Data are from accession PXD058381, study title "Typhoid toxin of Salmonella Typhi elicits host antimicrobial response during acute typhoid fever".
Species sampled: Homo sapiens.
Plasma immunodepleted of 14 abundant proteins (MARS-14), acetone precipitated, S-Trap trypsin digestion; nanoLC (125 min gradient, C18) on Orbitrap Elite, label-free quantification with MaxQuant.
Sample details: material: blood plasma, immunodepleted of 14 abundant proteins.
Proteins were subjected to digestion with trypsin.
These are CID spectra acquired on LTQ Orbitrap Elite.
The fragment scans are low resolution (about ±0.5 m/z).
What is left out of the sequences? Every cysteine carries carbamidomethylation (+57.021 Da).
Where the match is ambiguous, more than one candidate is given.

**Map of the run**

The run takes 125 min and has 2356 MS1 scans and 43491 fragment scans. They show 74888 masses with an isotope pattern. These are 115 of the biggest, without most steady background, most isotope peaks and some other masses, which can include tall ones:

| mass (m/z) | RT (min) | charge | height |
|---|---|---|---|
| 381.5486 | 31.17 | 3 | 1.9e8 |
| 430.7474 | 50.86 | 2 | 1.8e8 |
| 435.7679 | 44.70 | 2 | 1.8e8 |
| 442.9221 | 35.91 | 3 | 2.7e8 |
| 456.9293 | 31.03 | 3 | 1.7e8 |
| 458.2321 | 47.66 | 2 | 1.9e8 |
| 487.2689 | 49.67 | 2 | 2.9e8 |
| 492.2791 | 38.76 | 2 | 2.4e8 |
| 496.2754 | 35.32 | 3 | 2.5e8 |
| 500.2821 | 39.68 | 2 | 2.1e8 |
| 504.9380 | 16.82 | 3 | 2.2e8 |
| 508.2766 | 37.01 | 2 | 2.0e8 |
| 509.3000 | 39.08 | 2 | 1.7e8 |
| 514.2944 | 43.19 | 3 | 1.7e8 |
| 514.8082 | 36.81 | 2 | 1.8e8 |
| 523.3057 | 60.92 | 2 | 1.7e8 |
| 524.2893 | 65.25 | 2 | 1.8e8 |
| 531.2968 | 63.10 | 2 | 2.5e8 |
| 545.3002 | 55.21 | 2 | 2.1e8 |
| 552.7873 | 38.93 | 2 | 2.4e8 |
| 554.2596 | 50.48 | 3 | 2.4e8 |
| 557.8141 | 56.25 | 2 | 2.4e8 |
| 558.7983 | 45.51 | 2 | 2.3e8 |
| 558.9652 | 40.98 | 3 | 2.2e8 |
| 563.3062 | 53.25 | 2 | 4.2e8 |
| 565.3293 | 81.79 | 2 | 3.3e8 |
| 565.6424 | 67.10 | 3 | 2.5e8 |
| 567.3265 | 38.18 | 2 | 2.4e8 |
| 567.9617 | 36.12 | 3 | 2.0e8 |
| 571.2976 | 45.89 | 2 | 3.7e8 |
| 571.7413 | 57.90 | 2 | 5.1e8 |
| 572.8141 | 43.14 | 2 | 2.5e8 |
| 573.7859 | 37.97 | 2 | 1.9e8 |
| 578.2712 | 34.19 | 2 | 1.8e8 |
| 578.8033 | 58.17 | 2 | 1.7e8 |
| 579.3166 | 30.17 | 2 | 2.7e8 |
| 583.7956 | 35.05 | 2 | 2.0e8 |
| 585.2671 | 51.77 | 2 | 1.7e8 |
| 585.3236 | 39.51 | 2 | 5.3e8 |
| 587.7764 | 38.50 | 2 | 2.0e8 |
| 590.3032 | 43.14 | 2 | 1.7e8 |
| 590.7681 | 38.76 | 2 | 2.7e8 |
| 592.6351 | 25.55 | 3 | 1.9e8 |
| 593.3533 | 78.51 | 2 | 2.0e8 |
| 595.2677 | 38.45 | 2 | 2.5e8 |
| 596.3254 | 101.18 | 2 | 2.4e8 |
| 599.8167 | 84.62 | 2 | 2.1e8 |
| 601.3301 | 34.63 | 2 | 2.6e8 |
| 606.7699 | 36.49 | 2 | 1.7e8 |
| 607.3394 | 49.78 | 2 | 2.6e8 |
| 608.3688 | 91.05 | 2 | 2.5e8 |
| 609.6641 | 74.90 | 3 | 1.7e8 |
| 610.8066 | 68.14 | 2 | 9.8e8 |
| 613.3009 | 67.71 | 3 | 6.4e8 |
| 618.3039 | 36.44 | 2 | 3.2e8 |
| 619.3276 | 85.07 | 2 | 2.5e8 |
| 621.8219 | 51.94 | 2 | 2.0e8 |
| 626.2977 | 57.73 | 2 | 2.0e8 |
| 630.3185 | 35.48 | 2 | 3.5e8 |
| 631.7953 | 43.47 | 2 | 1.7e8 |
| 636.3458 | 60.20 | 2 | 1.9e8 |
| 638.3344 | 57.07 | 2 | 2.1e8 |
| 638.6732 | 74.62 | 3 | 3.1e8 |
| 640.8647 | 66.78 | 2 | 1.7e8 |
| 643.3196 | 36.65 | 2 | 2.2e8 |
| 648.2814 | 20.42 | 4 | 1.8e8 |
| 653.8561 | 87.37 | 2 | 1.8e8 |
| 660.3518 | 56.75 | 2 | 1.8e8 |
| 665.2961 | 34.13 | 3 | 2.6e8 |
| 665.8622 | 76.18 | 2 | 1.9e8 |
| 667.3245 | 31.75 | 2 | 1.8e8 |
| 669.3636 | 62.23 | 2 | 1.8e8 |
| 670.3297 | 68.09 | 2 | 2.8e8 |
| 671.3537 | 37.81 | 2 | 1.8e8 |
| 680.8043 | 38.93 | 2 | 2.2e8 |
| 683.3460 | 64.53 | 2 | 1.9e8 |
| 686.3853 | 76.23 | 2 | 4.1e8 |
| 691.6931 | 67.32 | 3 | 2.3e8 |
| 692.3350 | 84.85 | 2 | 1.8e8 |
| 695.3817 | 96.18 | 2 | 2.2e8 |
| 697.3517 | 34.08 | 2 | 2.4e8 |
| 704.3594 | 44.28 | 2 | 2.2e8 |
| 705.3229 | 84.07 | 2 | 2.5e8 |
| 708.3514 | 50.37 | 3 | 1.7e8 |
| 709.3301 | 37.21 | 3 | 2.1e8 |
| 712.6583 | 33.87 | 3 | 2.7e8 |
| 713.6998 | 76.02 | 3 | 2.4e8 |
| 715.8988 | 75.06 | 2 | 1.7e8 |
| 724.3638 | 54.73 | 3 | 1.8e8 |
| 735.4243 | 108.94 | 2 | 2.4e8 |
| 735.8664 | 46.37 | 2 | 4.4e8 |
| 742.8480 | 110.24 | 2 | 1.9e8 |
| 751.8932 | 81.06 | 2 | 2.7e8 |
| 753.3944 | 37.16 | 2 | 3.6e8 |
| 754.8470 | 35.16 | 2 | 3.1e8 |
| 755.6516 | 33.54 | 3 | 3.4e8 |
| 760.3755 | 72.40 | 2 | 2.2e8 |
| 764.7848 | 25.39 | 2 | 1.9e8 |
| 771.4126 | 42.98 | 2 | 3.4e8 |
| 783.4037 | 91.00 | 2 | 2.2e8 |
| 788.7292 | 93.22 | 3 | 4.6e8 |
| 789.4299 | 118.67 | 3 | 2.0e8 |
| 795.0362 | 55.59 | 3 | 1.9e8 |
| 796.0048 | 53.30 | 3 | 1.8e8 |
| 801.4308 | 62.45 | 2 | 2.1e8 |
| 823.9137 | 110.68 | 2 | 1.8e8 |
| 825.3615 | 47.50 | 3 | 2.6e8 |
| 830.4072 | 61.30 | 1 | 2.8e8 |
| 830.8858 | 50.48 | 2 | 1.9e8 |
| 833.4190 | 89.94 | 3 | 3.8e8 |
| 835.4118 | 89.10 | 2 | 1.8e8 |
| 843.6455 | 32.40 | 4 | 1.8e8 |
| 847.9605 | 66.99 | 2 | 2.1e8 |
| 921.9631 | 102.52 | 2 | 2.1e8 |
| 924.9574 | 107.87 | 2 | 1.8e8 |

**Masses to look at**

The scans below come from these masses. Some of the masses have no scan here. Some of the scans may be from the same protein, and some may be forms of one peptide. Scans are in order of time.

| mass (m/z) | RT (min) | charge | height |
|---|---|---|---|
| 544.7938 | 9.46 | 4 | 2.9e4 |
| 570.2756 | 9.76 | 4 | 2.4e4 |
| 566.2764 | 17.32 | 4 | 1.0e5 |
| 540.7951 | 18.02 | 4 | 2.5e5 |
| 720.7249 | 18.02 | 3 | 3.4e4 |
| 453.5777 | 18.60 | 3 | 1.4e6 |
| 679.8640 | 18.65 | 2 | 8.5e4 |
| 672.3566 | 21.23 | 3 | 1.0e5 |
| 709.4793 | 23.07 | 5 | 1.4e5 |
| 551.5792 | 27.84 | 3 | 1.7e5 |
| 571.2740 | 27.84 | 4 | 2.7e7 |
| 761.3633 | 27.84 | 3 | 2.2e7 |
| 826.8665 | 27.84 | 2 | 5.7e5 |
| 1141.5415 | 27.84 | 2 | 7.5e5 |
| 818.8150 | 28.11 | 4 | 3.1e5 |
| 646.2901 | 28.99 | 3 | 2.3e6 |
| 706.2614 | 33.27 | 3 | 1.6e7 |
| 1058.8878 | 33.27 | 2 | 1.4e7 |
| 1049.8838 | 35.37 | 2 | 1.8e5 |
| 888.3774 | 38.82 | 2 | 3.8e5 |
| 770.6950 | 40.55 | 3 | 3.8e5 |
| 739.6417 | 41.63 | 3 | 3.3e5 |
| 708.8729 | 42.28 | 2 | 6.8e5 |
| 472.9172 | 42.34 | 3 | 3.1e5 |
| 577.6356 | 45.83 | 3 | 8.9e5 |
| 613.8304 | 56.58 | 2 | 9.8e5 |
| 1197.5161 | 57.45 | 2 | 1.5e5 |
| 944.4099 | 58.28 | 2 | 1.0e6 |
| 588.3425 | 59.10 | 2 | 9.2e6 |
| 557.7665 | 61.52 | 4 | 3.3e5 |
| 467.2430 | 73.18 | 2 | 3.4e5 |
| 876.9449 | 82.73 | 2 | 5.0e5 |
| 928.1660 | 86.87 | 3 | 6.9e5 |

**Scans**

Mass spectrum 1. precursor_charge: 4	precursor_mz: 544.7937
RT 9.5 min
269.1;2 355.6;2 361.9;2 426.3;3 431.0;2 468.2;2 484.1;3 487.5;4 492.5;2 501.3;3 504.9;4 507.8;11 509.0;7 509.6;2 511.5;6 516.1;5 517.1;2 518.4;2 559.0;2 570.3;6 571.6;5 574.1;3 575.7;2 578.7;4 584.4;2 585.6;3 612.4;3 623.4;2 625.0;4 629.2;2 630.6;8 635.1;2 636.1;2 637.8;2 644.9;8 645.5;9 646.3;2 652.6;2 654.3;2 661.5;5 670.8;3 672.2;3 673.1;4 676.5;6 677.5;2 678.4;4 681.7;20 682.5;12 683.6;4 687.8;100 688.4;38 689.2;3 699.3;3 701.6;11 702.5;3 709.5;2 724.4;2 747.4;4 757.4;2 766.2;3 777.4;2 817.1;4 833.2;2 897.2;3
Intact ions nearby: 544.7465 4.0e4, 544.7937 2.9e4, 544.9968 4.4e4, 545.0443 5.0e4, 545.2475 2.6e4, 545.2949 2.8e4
Leading candidate: KTITTTEIM(ox)NKPEETAKPK
Probability: 99%
Identified fragments:
b11-H2O++: 630.6
b12++: 687.8
y12++: 701.6

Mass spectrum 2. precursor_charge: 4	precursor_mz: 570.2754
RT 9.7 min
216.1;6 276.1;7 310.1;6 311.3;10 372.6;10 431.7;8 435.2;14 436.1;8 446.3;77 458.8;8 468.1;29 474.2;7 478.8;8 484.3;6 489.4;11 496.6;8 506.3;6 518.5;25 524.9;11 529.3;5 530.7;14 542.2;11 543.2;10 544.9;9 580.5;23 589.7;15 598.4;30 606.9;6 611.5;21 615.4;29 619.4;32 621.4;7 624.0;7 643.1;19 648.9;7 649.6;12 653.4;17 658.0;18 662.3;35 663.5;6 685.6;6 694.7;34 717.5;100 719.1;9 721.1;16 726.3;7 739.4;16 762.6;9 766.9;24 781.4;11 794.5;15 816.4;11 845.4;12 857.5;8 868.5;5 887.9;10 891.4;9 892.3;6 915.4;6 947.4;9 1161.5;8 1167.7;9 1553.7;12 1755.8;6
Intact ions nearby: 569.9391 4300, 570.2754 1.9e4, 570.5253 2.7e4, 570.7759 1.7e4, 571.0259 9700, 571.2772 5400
Leading candidate: RPMGQM(ox)KPDDSKPPVYGACK
Probability: 65%
Runners-up: RPM(ox)GQMKPDDSKPPVYGACK 25%
Identified fragments, taking the likeliest candidate:
y4: 435.2
y12+++ or y8++: 446.3
y13+++: 478.8
b9++: 529.3
y10-H2O++: 544.9
y5: 598.4
y11++: 611.5
b16+++: 615.4
b11-H2O++: 621.4
b18+++: 658.0
b12-H2O++: 685.6
b12++: 694.7
y13++: 717.5
y14++: 781.4
y7: 794.5
b7: 845.4
y8: 891.4
y8 iso1: 892.3
y17++: 947.4

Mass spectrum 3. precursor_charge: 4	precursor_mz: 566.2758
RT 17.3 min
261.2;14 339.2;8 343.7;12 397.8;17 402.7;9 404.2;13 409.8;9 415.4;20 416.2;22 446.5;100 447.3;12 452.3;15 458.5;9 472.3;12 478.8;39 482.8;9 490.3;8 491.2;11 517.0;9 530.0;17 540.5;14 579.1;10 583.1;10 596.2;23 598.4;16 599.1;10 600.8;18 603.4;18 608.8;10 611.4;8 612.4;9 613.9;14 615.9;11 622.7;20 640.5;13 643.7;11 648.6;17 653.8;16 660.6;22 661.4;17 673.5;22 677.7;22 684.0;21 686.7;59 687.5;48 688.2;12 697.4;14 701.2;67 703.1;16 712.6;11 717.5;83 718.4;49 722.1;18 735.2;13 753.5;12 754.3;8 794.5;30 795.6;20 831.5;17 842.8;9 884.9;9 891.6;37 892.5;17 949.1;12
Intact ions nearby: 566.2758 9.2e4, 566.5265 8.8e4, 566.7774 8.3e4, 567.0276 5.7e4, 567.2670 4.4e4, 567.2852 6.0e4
Leading candidate: RPMGQMKPDDSKPPVYGACK
Probability: 99%
Identified fragments:
b7++ or b11+++: 415.4
y12+++ or y8++: 446.5
y13+++: 478.8
b10++: 579.1
y5: 598.4
y11++: 611.4
b11++: 622.7
b12++: 686.7
y6: 697.4
b6: 701.2
y13++: 717.5
b13++: 735.2
y7: 794.5
y7 iso1: 795.6
y8: 891.6
y8 iso1: 892.5

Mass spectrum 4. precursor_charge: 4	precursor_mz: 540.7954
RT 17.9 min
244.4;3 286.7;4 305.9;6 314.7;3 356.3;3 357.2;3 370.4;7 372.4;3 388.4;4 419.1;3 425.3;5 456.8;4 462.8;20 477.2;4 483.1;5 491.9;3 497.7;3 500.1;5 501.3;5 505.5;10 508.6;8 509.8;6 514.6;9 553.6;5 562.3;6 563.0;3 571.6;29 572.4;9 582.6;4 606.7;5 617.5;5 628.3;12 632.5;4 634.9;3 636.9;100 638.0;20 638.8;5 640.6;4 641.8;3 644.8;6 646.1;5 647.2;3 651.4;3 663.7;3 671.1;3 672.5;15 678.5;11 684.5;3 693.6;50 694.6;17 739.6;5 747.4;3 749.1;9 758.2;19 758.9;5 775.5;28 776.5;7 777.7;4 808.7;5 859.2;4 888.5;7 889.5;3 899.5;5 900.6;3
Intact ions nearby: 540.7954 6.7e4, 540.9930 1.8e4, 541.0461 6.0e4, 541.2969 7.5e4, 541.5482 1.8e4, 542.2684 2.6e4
Leading candidate: KTITTTEIMNKPEETAKPK
Probability: 99%
Identified fragments:
y3: 372.4
y12+++: 462.8
y9-H2O++: 505.5
y9++: 514.6
y10++: 571.6
y11++: 636.9
y12++: 693.6
y13-H2O++: 749.1
y13++: 758.2
b7: 775.5
b7 iso1: 776.5
b8: 888.5
b8 iso1: 889.5
y8: 899.5
y8 iso1: 900.6

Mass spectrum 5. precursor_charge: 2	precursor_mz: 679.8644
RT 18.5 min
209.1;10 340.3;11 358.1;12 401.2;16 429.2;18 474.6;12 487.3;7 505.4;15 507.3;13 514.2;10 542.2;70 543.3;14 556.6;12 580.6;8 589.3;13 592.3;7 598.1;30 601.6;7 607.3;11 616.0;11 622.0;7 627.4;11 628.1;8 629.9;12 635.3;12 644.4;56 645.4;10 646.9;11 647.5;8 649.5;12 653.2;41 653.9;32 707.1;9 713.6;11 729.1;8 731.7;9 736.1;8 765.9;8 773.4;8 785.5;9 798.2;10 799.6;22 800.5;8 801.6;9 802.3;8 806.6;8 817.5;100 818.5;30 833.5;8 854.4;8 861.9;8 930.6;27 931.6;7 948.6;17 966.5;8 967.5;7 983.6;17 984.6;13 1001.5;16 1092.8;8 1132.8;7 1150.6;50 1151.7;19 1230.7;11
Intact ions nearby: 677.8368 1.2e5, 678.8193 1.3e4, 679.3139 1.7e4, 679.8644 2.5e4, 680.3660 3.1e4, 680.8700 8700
Leading candidate: AHGYIPSKFPNK
Probability: 99%
Identified fragments:
b2: 209.1
y3-H2O: 340.3
y3: 358.1
a4: 401.2
b4: 429.2
y4-H2O: 487.3
y4: 505.4
a5: 514.2
b5: 542.2
b5 iso1: 543.3
y11++: 644.4
y7: 817.5
y7 iso1: 818.5
b8: 854.4
y8: 930.6
y8 iso1: 931.6
b9-H2O: 983.6
b9-H2O iso1: 984.6
b9: 1001.5
y10-H2O: 1132.8
y10: 1150.6
y10 iso1: 1151.7

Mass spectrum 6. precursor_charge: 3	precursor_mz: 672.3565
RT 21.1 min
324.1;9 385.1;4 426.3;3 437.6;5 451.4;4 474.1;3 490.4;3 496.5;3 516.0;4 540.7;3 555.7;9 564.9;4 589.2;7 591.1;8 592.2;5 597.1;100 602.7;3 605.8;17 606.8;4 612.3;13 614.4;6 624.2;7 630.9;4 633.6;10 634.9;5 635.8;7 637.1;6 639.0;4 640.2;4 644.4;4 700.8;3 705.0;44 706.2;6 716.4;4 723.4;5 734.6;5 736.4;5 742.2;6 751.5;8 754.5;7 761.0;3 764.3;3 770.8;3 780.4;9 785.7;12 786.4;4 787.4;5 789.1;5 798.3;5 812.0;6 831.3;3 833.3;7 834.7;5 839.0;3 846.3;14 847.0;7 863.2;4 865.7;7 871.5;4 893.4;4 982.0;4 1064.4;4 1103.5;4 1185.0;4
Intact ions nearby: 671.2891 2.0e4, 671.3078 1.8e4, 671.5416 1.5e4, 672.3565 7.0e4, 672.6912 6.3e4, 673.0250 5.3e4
Leading candidate: (pyro)-QDPPSVVVTSHQAPGEKKK
Probability: 99%
Identified fragments:
b3: 324.1
y10++: 555.7
y17+++: 597.1
y11++: 605.8
y13++: 705.0
y14++: 754.5
y16++: 846.3

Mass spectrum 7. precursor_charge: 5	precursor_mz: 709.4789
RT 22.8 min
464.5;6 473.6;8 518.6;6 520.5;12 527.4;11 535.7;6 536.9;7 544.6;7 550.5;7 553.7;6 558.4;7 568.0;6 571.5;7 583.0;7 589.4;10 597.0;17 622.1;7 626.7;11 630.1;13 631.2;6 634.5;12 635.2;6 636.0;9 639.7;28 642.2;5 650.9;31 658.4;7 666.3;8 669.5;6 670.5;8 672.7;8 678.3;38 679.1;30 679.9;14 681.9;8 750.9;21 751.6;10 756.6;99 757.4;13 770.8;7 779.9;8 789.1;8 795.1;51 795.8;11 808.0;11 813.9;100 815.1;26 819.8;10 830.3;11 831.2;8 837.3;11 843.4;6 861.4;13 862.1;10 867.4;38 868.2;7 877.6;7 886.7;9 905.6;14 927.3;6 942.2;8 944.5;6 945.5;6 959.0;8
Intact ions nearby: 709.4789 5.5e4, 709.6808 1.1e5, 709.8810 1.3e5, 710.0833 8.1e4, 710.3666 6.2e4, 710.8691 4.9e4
Leading candidate: LRCNGDNDCGDFSDEDDCESEPRPPCRDR
Probability: 90%
Identified fragments:
y8++ or b4-NH3: 527.4
y16+++: 678.3
y18+++ or b13++: 756.6
y19+++: 795.1
b14++ or y20+++: 813.9
b7: 830.3
b7 iso1: 831.2
y13++: 837.3
y21+++: 867.4
y22+++: 905.6
b8: 945.5

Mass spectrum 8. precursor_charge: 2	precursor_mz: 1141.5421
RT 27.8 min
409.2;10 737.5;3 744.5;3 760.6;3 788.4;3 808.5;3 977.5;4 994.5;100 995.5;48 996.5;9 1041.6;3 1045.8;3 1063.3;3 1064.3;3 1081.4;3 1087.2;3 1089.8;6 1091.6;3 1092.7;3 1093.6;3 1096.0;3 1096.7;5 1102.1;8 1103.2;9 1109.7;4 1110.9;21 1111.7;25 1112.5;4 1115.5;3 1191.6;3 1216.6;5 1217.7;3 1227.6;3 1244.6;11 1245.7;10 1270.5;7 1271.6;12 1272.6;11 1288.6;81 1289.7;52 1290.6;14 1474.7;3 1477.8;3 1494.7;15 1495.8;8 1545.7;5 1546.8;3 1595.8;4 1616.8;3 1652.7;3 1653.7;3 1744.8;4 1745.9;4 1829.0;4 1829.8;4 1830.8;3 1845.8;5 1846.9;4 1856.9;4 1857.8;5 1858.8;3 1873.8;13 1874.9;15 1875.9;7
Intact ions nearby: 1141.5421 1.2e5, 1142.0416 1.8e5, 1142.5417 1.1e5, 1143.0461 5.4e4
Leading candidate: RATTVTGTPCQDWAAQEPHR
Probability: 99%
Identified fragments:
y3: 409.2
y6: 737.5
a8: 760.6
b8: 788.4
y7: 808.5
y8: 994.5
y8 iso1: 995.5
y9-H2O: 1091.6
b12-H2O: 1270.5
b12-NH3: 1271.6
b12-NH3 iso1: 1272.6
b12: 1288.6
b12 iso1: 1289.7
b13: 1474.7
y12: 1494.7
y12 iso1: 1495.8
b14: 1545.7
b14 iso1: 1546.8
y13: 1595.8
b15: 1616.8
y14: 1652.7
y14 iso1: 1653.7
b16: 1744.8
b16 iso1: 1745.9
a17: 1845.8
b17-NH3: 1856.9
b17-NH3 iso1: 1857.8
b17: 1873.8
b17 iso1: 1874.9

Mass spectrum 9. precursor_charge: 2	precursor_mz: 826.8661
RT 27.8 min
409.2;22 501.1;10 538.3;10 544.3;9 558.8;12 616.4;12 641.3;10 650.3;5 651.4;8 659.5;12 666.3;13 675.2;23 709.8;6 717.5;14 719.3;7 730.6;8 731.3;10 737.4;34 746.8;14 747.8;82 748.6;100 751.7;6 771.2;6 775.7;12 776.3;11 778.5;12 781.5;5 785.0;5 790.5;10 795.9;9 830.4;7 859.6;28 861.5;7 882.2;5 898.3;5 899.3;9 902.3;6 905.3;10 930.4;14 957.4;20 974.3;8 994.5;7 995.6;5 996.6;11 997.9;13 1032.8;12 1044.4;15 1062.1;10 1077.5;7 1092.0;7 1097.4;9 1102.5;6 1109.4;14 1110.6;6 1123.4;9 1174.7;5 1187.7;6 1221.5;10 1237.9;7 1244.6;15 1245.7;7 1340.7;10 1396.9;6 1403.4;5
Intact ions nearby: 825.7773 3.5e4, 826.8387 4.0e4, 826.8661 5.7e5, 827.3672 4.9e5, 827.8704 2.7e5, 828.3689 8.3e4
Relative to scan 8, this peptide measures about 629.35 Da lighter. The two peak together, so the shorter may have broken off the longer in the ion source. Recurring here: scan 8's y3, y6 and y8. Shifted by that mass: that scan's b17 to 1244.6 (b11 here).
Leading candidate: GTPCQDWAAQEPHR
Probability: 99%
Identified fragments:
y3: 409.2
y4: 538.3
b5: 544.3
b6-H2O: 641.3
y5: 666.3
y6-H2O: 719.3
y6: 737.4
y12++: 747.8
y7-H2O: 790.5
b8-H2O: 898.3
b8-NH3: 899.3
y8: 994.5
y8 iso1: 995.6
b10-H2O: 1097.4
y9: 1109.4
y9 iso1: 1110.6
b11: 1244.6
b11 iso1: 1245.7

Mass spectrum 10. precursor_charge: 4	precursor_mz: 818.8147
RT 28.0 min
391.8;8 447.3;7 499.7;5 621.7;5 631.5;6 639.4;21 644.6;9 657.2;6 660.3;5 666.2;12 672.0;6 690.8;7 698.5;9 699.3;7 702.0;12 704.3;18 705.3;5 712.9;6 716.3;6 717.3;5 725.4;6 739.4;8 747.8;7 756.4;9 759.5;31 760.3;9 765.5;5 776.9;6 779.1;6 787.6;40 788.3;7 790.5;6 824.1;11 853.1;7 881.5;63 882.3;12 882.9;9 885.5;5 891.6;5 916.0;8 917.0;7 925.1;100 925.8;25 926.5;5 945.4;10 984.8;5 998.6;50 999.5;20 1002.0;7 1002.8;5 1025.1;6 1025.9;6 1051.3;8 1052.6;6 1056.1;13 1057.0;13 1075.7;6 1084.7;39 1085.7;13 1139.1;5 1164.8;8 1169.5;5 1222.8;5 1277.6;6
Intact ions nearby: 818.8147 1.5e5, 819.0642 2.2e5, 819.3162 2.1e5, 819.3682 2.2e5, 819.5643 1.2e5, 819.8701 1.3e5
Leading candidate: LRCNGDNDCGDFSDEDDCESEPRPPCR
Probability: 99%
Identified fragments:
y6++: 391.8
b11++: 639.4
y10++: 644.6
y16+++: 666.2
y17-H2O+++ or b6-H2O: 698.5
y11++: 702.0
b12++: 712.9
b6: 716.3
b13++: 756.4
y12++: 759.5
y13++: 824.1
y14++: 881.5
y15++: 925.1
b8: 945.4
y8 or y16++: 998.6
y17++: 1056.1
y18++: 1084.7
y19++: 1164.8
b11: 1277.6

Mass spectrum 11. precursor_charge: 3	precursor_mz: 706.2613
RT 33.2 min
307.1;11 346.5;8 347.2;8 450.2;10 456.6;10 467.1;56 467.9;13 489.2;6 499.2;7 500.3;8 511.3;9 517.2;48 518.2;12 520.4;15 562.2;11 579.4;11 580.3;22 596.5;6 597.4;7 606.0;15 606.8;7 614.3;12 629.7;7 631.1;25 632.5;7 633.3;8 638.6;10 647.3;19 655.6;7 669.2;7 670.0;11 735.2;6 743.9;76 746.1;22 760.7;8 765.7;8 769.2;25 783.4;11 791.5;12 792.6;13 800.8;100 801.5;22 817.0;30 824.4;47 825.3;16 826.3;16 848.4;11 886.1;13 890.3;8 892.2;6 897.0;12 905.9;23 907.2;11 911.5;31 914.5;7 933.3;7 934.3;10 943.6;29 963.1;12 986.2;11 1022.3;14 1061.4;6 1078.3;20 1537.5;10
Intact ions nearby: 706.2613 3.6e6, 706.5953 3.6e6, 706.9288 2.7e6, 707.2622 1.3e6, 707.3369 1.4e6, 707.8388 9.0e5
Leading candidate: ACDGINDCGDQSDELCCK
Probability: 99%
Identified fragments:
y2: 307.1
y3-NH3: 450.2
y3: 467.1
y3 iso1: 467.9
a5: 489.2
b5-H2O: 499.2
b5: 517.2
b5 iso1: 518.2
y8++: 520.4
y4-H2O: 562.2
y4: 580.3
y10-H2O++: 597.4
y10++: 606.0
b6-NH3: 614.3
b6: 631.1
b12++: 647.3
y12++: 743.9
b7: 746.1
b14++: 769.2
y13++: 800.8
b15-H2O++: 817.0
y6: 824.4
y6 iso1: 825.3
b15++: 826.3
y14-H2O++: 848.4
y15++: 886.1
b16++: 905.9
y7: 911.5
y16-H2O++: 934.3
y16++: 943.6
b9: 963.1
b17++: 986.2
y8-NH3: 1022.3
b10: 1078.3
b14: 1537.5

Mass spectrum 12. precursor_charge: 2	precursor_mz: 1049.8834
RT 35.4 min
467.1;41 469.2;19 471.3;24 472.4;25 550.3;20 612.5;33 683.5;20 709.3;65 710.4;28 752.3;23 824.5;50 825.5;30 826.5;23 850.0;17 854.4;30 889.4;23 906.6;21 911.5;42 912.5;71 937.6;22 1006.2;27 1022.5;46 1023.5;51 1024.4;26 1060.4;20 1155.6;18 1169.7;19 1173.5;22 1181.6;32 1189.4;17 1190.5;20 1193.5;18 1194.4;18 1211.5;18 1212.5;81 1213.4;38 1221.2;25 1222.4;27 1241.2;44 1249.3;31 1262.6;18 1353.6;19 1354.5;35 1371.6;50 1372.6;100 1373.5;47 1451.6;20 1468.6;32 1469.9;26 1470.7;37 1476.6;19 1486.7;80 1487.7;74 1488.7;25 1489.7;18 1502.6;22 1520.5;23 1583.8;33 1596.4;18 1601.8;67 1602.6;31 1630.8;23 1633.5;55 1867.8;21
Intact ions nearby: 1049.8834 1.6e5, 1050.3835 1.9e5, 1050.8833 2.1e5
Leading candidate: unknown

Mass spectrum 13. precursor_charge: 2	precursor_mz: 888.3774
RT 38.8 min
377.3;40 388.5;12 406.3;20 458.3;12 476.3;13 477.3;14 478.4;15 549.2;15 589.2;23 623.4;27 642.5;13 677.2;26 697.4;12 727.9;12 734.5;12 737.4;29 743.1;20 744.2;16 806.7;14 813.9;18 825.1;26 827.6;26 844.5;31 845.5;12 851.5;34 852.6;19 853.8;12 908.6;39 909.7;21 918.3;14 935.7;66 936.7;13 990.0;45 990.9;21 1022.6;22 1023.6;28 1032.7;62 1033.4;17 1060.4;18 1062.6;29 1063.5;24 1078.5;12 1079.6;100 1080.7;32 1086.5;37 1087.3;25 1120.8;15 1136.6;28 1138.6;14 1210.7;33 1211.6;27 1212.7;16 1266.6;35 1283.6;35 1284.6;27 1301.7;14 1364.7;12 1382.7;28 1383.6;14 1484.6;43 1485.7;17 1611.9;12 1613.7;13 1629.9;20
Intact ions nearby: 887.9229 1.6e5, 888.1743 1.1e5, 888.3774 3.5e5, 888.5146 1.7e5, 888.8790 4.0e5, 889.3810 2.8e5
Leading candidate: QYGGCMGNGNNFVTEK
Probability: 99%
Identified fragments:
y3: 377.3
b4: 406.3
y4: 476.3
b5-NH3: 549.2
y5: 623.4
b6: 697.4
y6: 737.4
y14++: 743.1
y7: 851.5
y7 iso1: 852.6
y8: 908.6
y8 iso1: 909.7
y9: 1022.6
y10: 1079.6
y10 iso1: 1080.7
y11: 1210.7
y11 iso1: 1211.6
y14: 1484.6
y14 iso1: 1485.7

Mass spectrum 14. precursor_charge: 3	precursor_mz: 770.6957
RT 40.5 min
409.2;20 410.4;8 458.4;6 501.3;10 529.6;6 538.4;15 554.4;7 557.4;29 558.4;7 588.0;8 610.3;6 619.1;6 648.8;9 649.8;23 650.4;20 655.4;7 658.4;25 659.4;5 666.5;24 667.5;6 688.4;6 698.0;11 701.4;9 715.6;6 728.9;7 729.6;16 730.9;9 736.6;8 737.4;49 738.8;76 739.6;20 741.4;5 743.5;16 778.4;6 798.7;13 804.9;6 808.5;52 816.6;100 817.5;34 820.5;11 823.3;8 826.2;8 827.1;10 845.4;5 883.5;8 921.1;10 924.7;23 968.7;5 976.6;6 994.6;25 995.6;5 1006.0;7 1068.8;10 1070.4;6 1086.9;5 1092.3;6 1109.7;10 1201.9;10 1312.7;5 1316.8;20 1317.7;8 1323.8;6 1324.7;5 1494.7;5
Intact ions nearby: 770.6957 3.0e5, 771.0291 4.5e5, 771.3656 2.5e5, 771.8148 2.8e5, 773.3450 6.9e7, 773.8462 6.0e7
Compared with scan 8, the neutral mass is about 28.00 Da heavier. The peaks in common include that scan's y3, y6, y7, y8 and y12. Moved by the same mass: scan 8's b8 to 816.6, b12 to 1316.8.
Leading candidate: (fo)-RATTVTGTPCQDWAAQEPHR
Probability: 85%
Identified fragments:
y3: 409.2
y3 iso1: 410.4
b4: 458.4
y4: 538.4
b5: 557.4
b5 iso1: 558.4
b6: 658.4
b6 iso1: 659.4
y5: 666.5
y5 iso1: 667.5
b7: 715.6
y6: 737.4
y13++: 798.7
y7: 808.5
b8: 816.6
b8 iso1: 817.5
b15++: 823.3
y14++: 827.1
y17-H2O++: 968.7
y8-H2O: 976.6
y8: 994.6
y8 iso1: 995.6
b19++: 1068.8
y9: 1109.7
b11: 1201.9
b12: 1316.8
b12 iso1: 1317.7
y12: 1494.7

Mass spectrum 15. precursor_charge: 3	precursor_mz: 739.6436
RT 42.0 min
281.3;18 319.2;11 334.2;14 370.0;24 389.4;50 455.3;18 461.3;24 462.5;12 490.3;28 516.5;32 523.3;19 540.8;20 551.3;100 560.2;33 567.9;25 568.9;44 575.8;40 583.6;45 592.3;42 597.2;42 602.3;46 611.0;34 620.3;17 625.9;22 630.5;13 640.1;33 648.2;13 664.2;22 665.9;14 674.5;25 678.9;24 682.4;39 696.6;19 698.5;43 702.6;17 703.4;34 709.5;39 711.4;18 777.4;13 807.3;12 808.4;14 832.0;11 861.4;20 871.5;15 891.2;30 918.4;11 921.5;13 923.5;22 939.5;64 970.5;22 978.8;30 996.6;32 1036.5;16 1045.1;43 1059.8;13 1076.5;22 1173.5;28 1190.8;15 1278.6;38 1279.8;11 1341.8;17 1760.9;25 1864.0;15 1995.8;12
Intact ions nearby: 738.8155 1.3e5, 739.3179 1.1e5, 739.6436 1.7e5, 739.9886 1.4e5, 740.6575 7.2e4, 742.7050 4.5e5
Leading candidate: KEDSCQLGYS(-h2o)AGPCMGMTSR
Probability: 85%
Identified fragments:
y5: 551.3
y11++: 568.9
b10++: 575.8
a5: 592.3
b5-H2O or b11-H2O++: 602.3
b5: 620.3
b12++: 640.1
y13++: 678.9
y6: 682.4
b7: 861.4
b8: 918.4
y8-H2O: 921.5
y8: 939.5
b18++: 978.8
y9: 996.6
y19++: 1045.1
b12: 1278.6

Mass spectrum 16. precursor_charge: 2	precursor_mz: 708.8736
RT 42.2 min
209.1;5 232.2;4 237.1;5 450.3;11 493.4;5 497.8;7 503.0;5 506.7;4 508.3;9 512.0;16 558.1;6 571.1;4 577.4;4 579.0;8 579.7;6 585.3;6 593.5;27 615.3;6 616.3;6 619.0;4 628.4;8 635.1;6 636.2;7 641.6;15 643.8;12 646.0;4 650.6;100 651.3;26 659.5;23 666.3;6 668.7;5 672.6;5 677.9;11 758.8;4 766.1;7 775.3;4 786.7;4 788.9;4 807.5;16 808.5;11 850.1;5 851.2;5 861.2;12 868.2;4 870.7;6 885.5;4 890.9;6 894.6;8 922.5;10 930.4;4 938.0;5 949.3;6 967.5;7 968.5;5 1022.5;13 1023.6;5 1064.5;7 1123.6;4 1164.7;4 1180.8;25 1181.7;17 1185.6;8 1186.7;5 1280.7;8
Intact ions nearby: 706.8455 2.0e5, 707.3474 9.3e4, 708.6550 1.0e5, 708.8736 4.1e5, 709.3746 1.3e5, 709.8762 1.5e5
Leading candidate: HVGRPFISQYNV
Probability: 99%
Identified fragments:
a2: 209.1
y2: 232.2
b2: 237.1
b4: 450.3
b9++: 512.0
b10++: 593.5
b11++: 650.6
b7: 807.5
b8: 894.6
y8: 967.5
y8 iso1: 968.5
b9: 1022.5
b9 iso1: 1023.6
y9: 1123.6
y10: 1180.8
y10 iso1: 1181.7
b10: 1185.6
b10 iso1: 1186.7

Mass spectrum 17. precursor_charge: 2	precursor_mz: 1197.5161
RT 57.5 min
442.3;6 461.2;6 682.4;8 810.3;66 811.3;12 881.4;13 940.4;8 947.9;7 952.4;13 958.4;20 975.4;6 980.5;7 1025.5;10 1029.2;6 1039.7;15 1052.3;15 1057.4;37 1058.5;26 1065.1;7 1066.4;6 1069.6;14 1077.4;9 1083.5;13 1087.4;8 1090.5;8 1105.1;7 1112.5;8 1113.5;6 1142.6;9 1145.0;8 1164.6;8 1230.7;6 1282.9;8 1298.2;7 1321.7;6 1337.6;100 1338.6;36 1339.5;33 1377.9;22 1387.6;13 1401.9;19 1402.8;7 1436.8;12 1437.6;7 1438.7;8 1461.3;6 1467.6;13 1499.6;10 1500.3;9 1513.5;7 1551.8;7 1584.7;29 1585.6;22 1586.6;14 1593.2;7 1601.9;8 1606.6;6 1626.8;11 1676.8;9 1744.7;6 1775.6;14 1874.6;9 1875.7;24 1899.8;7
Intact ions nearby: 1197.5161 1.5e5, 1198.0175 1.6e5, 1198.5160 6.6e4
Leading candidate: KLYDYCDVPQCAAPSFDCGK
Probability: 90%
Identified fragments:
y4-H2O: 461.2
y7: 810.3
y7 iso1: 811.3
y8: 881.4
b7-H2O: 940.4
y9: 952.4
b7: 958.4
b8: 1057.4
b8 iso1: 1058.5
y18++: 1077.4
y10: 1112.5
y10 iso1: 1113.5
y12: 1337.6
y12 iso1: 1338.6
b12: 1513.5
y14: 1551.8
b13: 1584.7
b13 iso1: 1585.6

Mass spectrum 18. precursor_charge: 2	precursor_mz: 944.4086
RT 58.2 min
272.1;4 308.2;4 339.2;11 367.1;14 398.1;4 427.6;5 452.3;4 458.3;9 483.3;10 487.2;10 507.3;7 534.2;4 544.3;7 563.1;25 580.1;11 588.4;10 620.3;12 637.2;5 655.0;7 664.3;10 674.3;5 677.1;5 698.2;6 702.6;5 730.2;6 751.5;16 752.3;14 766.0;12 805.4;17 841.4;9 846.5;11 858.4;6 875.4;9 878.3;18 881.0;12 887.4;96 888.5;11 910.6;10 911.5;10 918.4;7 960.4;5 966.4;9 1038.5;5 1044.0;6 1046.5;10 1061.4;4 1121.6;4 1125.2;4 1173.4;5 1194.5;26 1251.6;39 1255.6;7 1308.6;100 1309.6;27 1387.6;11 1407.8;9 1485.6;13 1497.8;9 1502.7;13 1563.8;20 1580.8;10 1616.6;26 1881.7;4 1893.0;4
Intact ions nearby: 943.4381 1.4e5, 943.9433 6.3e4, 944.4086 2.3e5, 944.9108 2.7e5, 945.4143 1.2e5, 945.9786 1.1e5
Leading candidate: NPDGD(-h2o)VGGPWCYTTNPR
Probability: 55%
Runners-up: NPD(-h2o)GDVGGPWCYTTNPR 30%
Identified fragments, taking the likeliest candidate:
y2: 272.1
b4-NH3: 367.1
y4: 487.2
b6-NH3: 563.1
b6: 580.1
y5: 588.4
b7-NH3: 620.3
b7: 637.2
y11++: 655.0
b8-NH3: 677.1
y6: 751.5
y16++: 887.4
y7: 911.5
b10-NH3: 960.4
y9: 1194.5
y10: 1251.6
y11: 1308.6
y11 iso1: 1309.6
y12: 1407.8
b14-NH3: 1485.6
b14: 1502.7
b15: 1616.6

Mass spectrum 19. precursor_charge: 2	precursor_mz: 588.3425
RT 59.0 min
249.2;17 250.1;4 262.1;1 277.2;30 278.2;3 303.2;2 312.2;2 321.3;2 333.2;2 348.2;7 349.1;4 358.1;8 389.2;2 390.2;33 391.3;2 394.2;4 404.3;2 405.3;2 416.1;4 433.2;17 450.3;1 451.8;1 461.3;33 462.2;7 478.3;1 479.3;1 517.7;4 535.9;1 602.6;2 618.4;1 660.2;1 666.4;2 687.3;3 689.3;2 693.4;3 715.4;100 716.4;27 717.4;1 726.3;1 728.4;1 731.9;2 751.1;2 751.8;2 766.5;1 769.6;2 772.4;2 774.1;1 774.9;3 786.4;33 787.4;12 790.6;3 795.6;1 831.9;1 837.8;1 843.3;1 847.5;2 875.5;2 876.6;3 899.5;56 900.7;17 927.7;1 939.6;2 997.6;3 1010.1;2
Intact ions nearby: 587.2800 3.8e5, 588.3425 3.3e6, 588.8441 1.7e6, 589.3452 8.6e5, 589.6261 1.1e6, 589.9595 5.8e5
Leading candidate: not identified

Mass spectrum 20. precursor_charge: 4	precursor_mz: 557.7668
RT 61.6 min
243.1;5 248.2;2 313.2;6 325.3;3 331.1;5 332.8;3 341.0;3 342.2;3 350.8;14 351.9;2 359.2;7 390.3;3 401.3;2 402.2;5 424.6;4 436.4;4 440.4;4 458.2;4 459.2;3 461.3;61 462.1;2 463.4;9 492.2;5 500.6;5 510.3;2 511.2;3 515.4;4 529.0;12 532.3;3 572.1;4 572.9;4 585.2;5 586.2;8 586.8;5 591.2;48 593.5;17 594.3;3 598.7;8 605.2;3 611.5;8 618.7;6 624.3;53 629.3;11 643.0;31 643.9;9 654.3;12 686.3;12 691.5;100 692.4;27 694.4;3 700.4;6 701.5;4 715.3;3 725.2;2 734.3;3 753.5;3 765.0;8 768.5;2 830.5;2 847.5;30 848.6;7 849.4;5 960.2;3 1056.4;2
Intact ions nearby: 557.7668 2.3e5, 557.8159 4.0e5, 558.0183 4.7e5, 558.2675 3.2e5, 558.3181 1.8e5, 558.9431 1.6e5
Leading candidate: (fo)-GSWVNKFPVEMTHNHNFR
Probability: 80%
Identified fragments:
a3: 331.1
b6++: 350.8
b3: 359.2
y3: 436.4
b4: 458.2
y11+++: 461.3
y7++: 463.4
y8++: 529.0
b10++: 586.8
y14+++: 591.2
y9++: 593.5
b15+++: 598.7
y15+++: 624.3
y10++: 643.0
y16+++: 686.3
y11++: 691.5
b6: 700.4
y12++: 765.0
b7-NH3: 830.5
b7: 847.5
b7 iso1: 848.6
y8: 1056.4

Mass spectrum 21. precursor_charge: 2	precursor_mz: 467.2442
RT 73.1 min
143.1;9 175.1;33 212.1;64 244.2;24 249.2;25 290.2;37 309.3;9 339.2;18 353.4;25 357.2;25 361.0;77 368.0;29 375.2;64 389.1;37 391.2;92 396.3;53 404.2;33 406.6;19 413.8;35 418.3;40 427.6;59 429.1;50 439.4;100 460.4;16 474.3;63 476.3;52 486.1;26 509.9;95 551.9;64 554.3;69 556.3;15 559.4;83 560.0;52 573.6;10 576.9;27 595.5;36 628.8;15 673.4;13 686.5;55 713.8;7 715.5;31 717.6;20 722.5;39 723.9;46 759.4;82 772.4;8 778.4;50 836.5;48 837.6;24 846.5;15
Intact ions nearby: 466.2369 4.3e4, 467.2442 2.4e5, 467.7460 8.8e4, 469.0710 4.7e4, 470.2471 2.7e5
Leading candidate: PNYVVADR
Probability: 99%
Identified fragments:
y1: 175.1
b2: 212.1
y2: 290.2
b3-H2O: 357.2
b3: 375.2
y4: 460.4
b4: 474.3
b5-NH3: 556.3
y5: 559.4
y6: 722.5
b7: 759.4
y7: 836.5
y7 iso1: 837.6

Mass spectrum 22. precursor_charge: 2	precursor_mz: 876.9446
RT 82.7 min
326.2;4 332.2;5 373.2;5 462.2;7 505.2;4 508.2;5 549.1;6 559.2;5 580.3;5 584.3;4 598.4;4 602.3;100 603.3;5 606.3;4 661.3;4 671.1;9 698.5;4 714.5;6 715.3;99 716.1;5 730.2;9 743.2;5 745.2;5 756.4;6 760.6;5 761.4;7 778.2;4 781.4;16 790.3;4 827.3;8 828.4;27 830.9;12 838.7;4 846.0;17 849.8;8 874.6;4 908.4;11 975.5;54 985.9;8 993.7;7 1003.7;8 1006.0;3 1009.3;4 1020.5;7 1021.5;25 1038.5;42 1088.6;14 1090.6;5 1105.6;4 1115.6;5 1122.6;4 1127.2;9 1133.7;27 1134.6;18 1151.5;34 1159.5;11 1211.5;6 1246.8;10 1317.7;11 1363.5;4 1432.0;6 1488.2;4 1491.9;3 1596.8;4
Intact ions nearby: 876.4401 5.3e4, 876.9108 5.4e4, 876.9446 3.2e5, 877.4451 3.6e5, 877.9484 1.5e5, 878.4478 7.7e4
Leading candidate: YTGNASALFILPDQDK
Probability: 99%
Identified fragments:
y3-NH3: 373.2
y4: 505.2
y10++: 580.3
y5-H2O: 584.3
y5: 602.3
y5 iso1: 603.3
y6: 715.3
y6 iso1: 716.1
b8-NH3: 761.4
b8: 778.2
y7: 828.4
b9-NH3: 908.4
y8: 975.5
b10-H2O: 1020.5
b10-NH3: 1021.5
b10: 1038.5
y9: 1088.6
b11-H2O: 1133.7
b11: 1151.5
y10: 1159.5
y11: 1246.8
y12: 1317.7

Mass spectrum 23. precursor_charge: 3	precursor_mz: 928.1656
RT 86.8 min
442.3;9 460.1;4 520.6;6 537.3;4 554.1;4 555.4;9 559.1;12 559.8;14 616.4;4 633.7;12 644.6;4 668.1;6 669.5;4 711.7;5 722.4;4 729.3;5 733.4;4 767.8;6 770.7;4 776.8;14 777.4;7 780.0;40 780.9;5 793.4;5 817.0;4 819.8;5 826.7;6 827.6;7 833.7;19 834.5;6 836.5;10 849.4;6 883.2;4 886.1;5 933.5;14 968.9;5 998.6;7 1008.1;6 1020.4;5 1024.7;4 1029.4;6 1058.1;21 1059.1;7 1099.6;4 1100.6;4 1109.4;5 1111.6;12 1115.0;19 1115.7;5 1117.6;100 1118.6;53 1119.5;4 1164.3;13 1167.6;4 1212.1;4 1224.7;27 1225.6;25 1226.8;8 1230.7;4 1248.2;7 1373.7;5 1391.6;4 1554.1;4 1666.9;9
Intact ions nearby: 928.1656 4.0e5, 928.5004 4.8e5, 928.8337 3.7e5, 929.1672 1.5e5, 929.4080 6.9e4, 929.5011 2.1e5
Leading candidate: LSSPAVITDKVIPACLPSPNYVVADR
Probability: 99%
Identified fragments:
y4-H2O: 442.3
b6-H2O: 537.3
b6: 555.4
y17+++: 633.7
y21+++ or b15++: 776.8
y14++: 780.0
b16++: 833.7
y7: 836.5
y16++: 886.1
y8: 933.5
y18-H2O++: 998.6
y9: 1020.4
y19++: 1058.1
y10-H2O: 1099.6
y10-NH3: 1100.6
b11: 1111.6
y20++: 1115.0
y10: 1117.6
y10 iso1: 1118.6
y21++: 1164.3
b12: 1224.7
b12 iso1: 1225.6
y11: 1230.7
y23++: 1248.2
y12-NH3: 1373.7

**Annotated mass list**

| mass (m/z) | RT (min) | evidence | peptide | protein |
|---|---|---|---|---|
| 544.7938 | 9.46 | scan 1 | KTITTTEIM(ox)NKPEETAKPK | PRG4 |
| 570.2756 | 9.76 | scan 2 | RPMGQM(ox)KPDDSKPPVYGACK (site uncertain) | FAH |
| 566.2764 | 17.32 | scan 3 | RPMGQMKPDDSKPPVYGACK | FAH |
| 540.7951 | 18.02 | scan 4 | KTITTTEIMNKPEETAKPK | PRG4 |
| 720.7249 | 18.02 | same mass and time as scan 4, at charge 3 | KTITTTEIMNKPEETAKPK | PRG4 |
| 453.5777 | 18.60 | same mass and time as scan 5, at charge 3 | AHGYIPSKFPNK | PLG |
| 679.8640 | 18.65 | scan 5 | AHGYIPSKFPNK | PLG |
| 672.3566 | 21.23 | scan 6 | (pyro)-QDPPSVVVTSHQAPGEKKK | AZGP1 |
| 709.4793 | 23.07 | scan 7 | LRCNGDNDCGDFSDEDDCESEPRPPCRDR | C9 |
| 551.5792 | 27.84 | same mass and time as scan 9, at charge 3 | GTPCQDWAAQEPHR | PLG |
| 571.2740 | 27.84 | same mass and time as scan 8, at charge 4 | RATTVTGTPCQDWAAQEPHR | PLG |
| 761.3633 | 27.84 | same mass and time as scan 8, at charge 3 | RATTVTGTPCQDWAAQEPHR | PLG |
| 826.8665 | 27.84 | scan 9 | GTPCQDWAAQEPHR | PLG |
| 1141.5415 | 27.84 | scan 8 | RATTVTGTPCQDWAAQEPHR | PLG |
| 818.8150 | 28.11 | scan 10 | LRCNGDNDCGDFSDEDDCESEPRPPCR | C9 |
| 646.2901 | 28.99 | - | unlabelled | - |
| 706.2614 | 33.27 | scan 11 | ACDGINDCGDQSDELCCK | CFI |
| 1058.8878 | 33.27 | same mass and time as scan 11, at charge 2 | ACDGINDCGDQSDELCCK | CFI |
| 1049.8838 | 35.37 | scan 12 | unlabelled | - |
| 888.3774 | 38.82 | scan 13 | QYGGCMGNGNNFVTEK | AMBP |
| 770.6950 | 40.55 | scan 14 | (fo)-RATTVTGTPCQDWAAQEPHR | PLG |
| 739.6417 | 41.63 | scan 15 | KEDSCQLGYS(-h2o)AGPCMGMTSR | AMBP |
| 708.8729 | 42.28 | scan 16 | HVGRPFISQYNV | CFI |
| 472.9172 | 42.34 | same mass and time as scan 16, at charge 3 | HVGRPFISQYNV | CFI |
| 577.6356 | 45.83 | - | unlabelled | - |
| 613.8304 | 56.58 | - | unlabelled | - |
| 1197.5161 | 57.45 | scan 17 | KLYDYCDVPQCAAPSFDCGK | PLG |
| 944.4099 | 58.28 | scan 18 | NPDGD(-h2o)VGGPWCYTTNPR (site uncertain) | PLG |
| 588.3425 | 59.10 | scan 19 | unlabelled | - |
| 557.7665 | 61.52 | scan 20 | (fo)-GSWVNKFPVEMTHNHNFR (uncertain) | SERPIND1, if the peptide is right |
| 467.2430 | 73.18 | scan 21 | PNYVVADR | PLG |
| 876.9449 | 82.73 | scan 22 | YTGNASALFILPDQDK | SERPINA3 |
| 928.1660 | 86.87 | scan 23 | LSSPAVITDKVIPACLPSPNYVVADR | PLG |

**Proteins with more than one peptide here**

- Scans 5, 8, 9, 14, 17, 18, 21 and 23: 7 peptides of Plasminogen (PLG, P00747). These scans cover residues 216-227, 493-512, 533-569 and 671-696 of its 810 residues.
- Scans 7 and 10: 2 peptides of Complement component C9 (C9, P02748). These scans cover residues 117-145 of its 559 residues.
- Scans 11 and 16: 2 peptides of Complement factor I (CFI, P05156). These scans cover residues 240-257 and 572-583 of its 583 residues.
- Scans 13 and 15: 2 peptides of Protein AMBP (AMBP, P02760). These scans cover residues 227-246 and 260-275 of its 352 residues.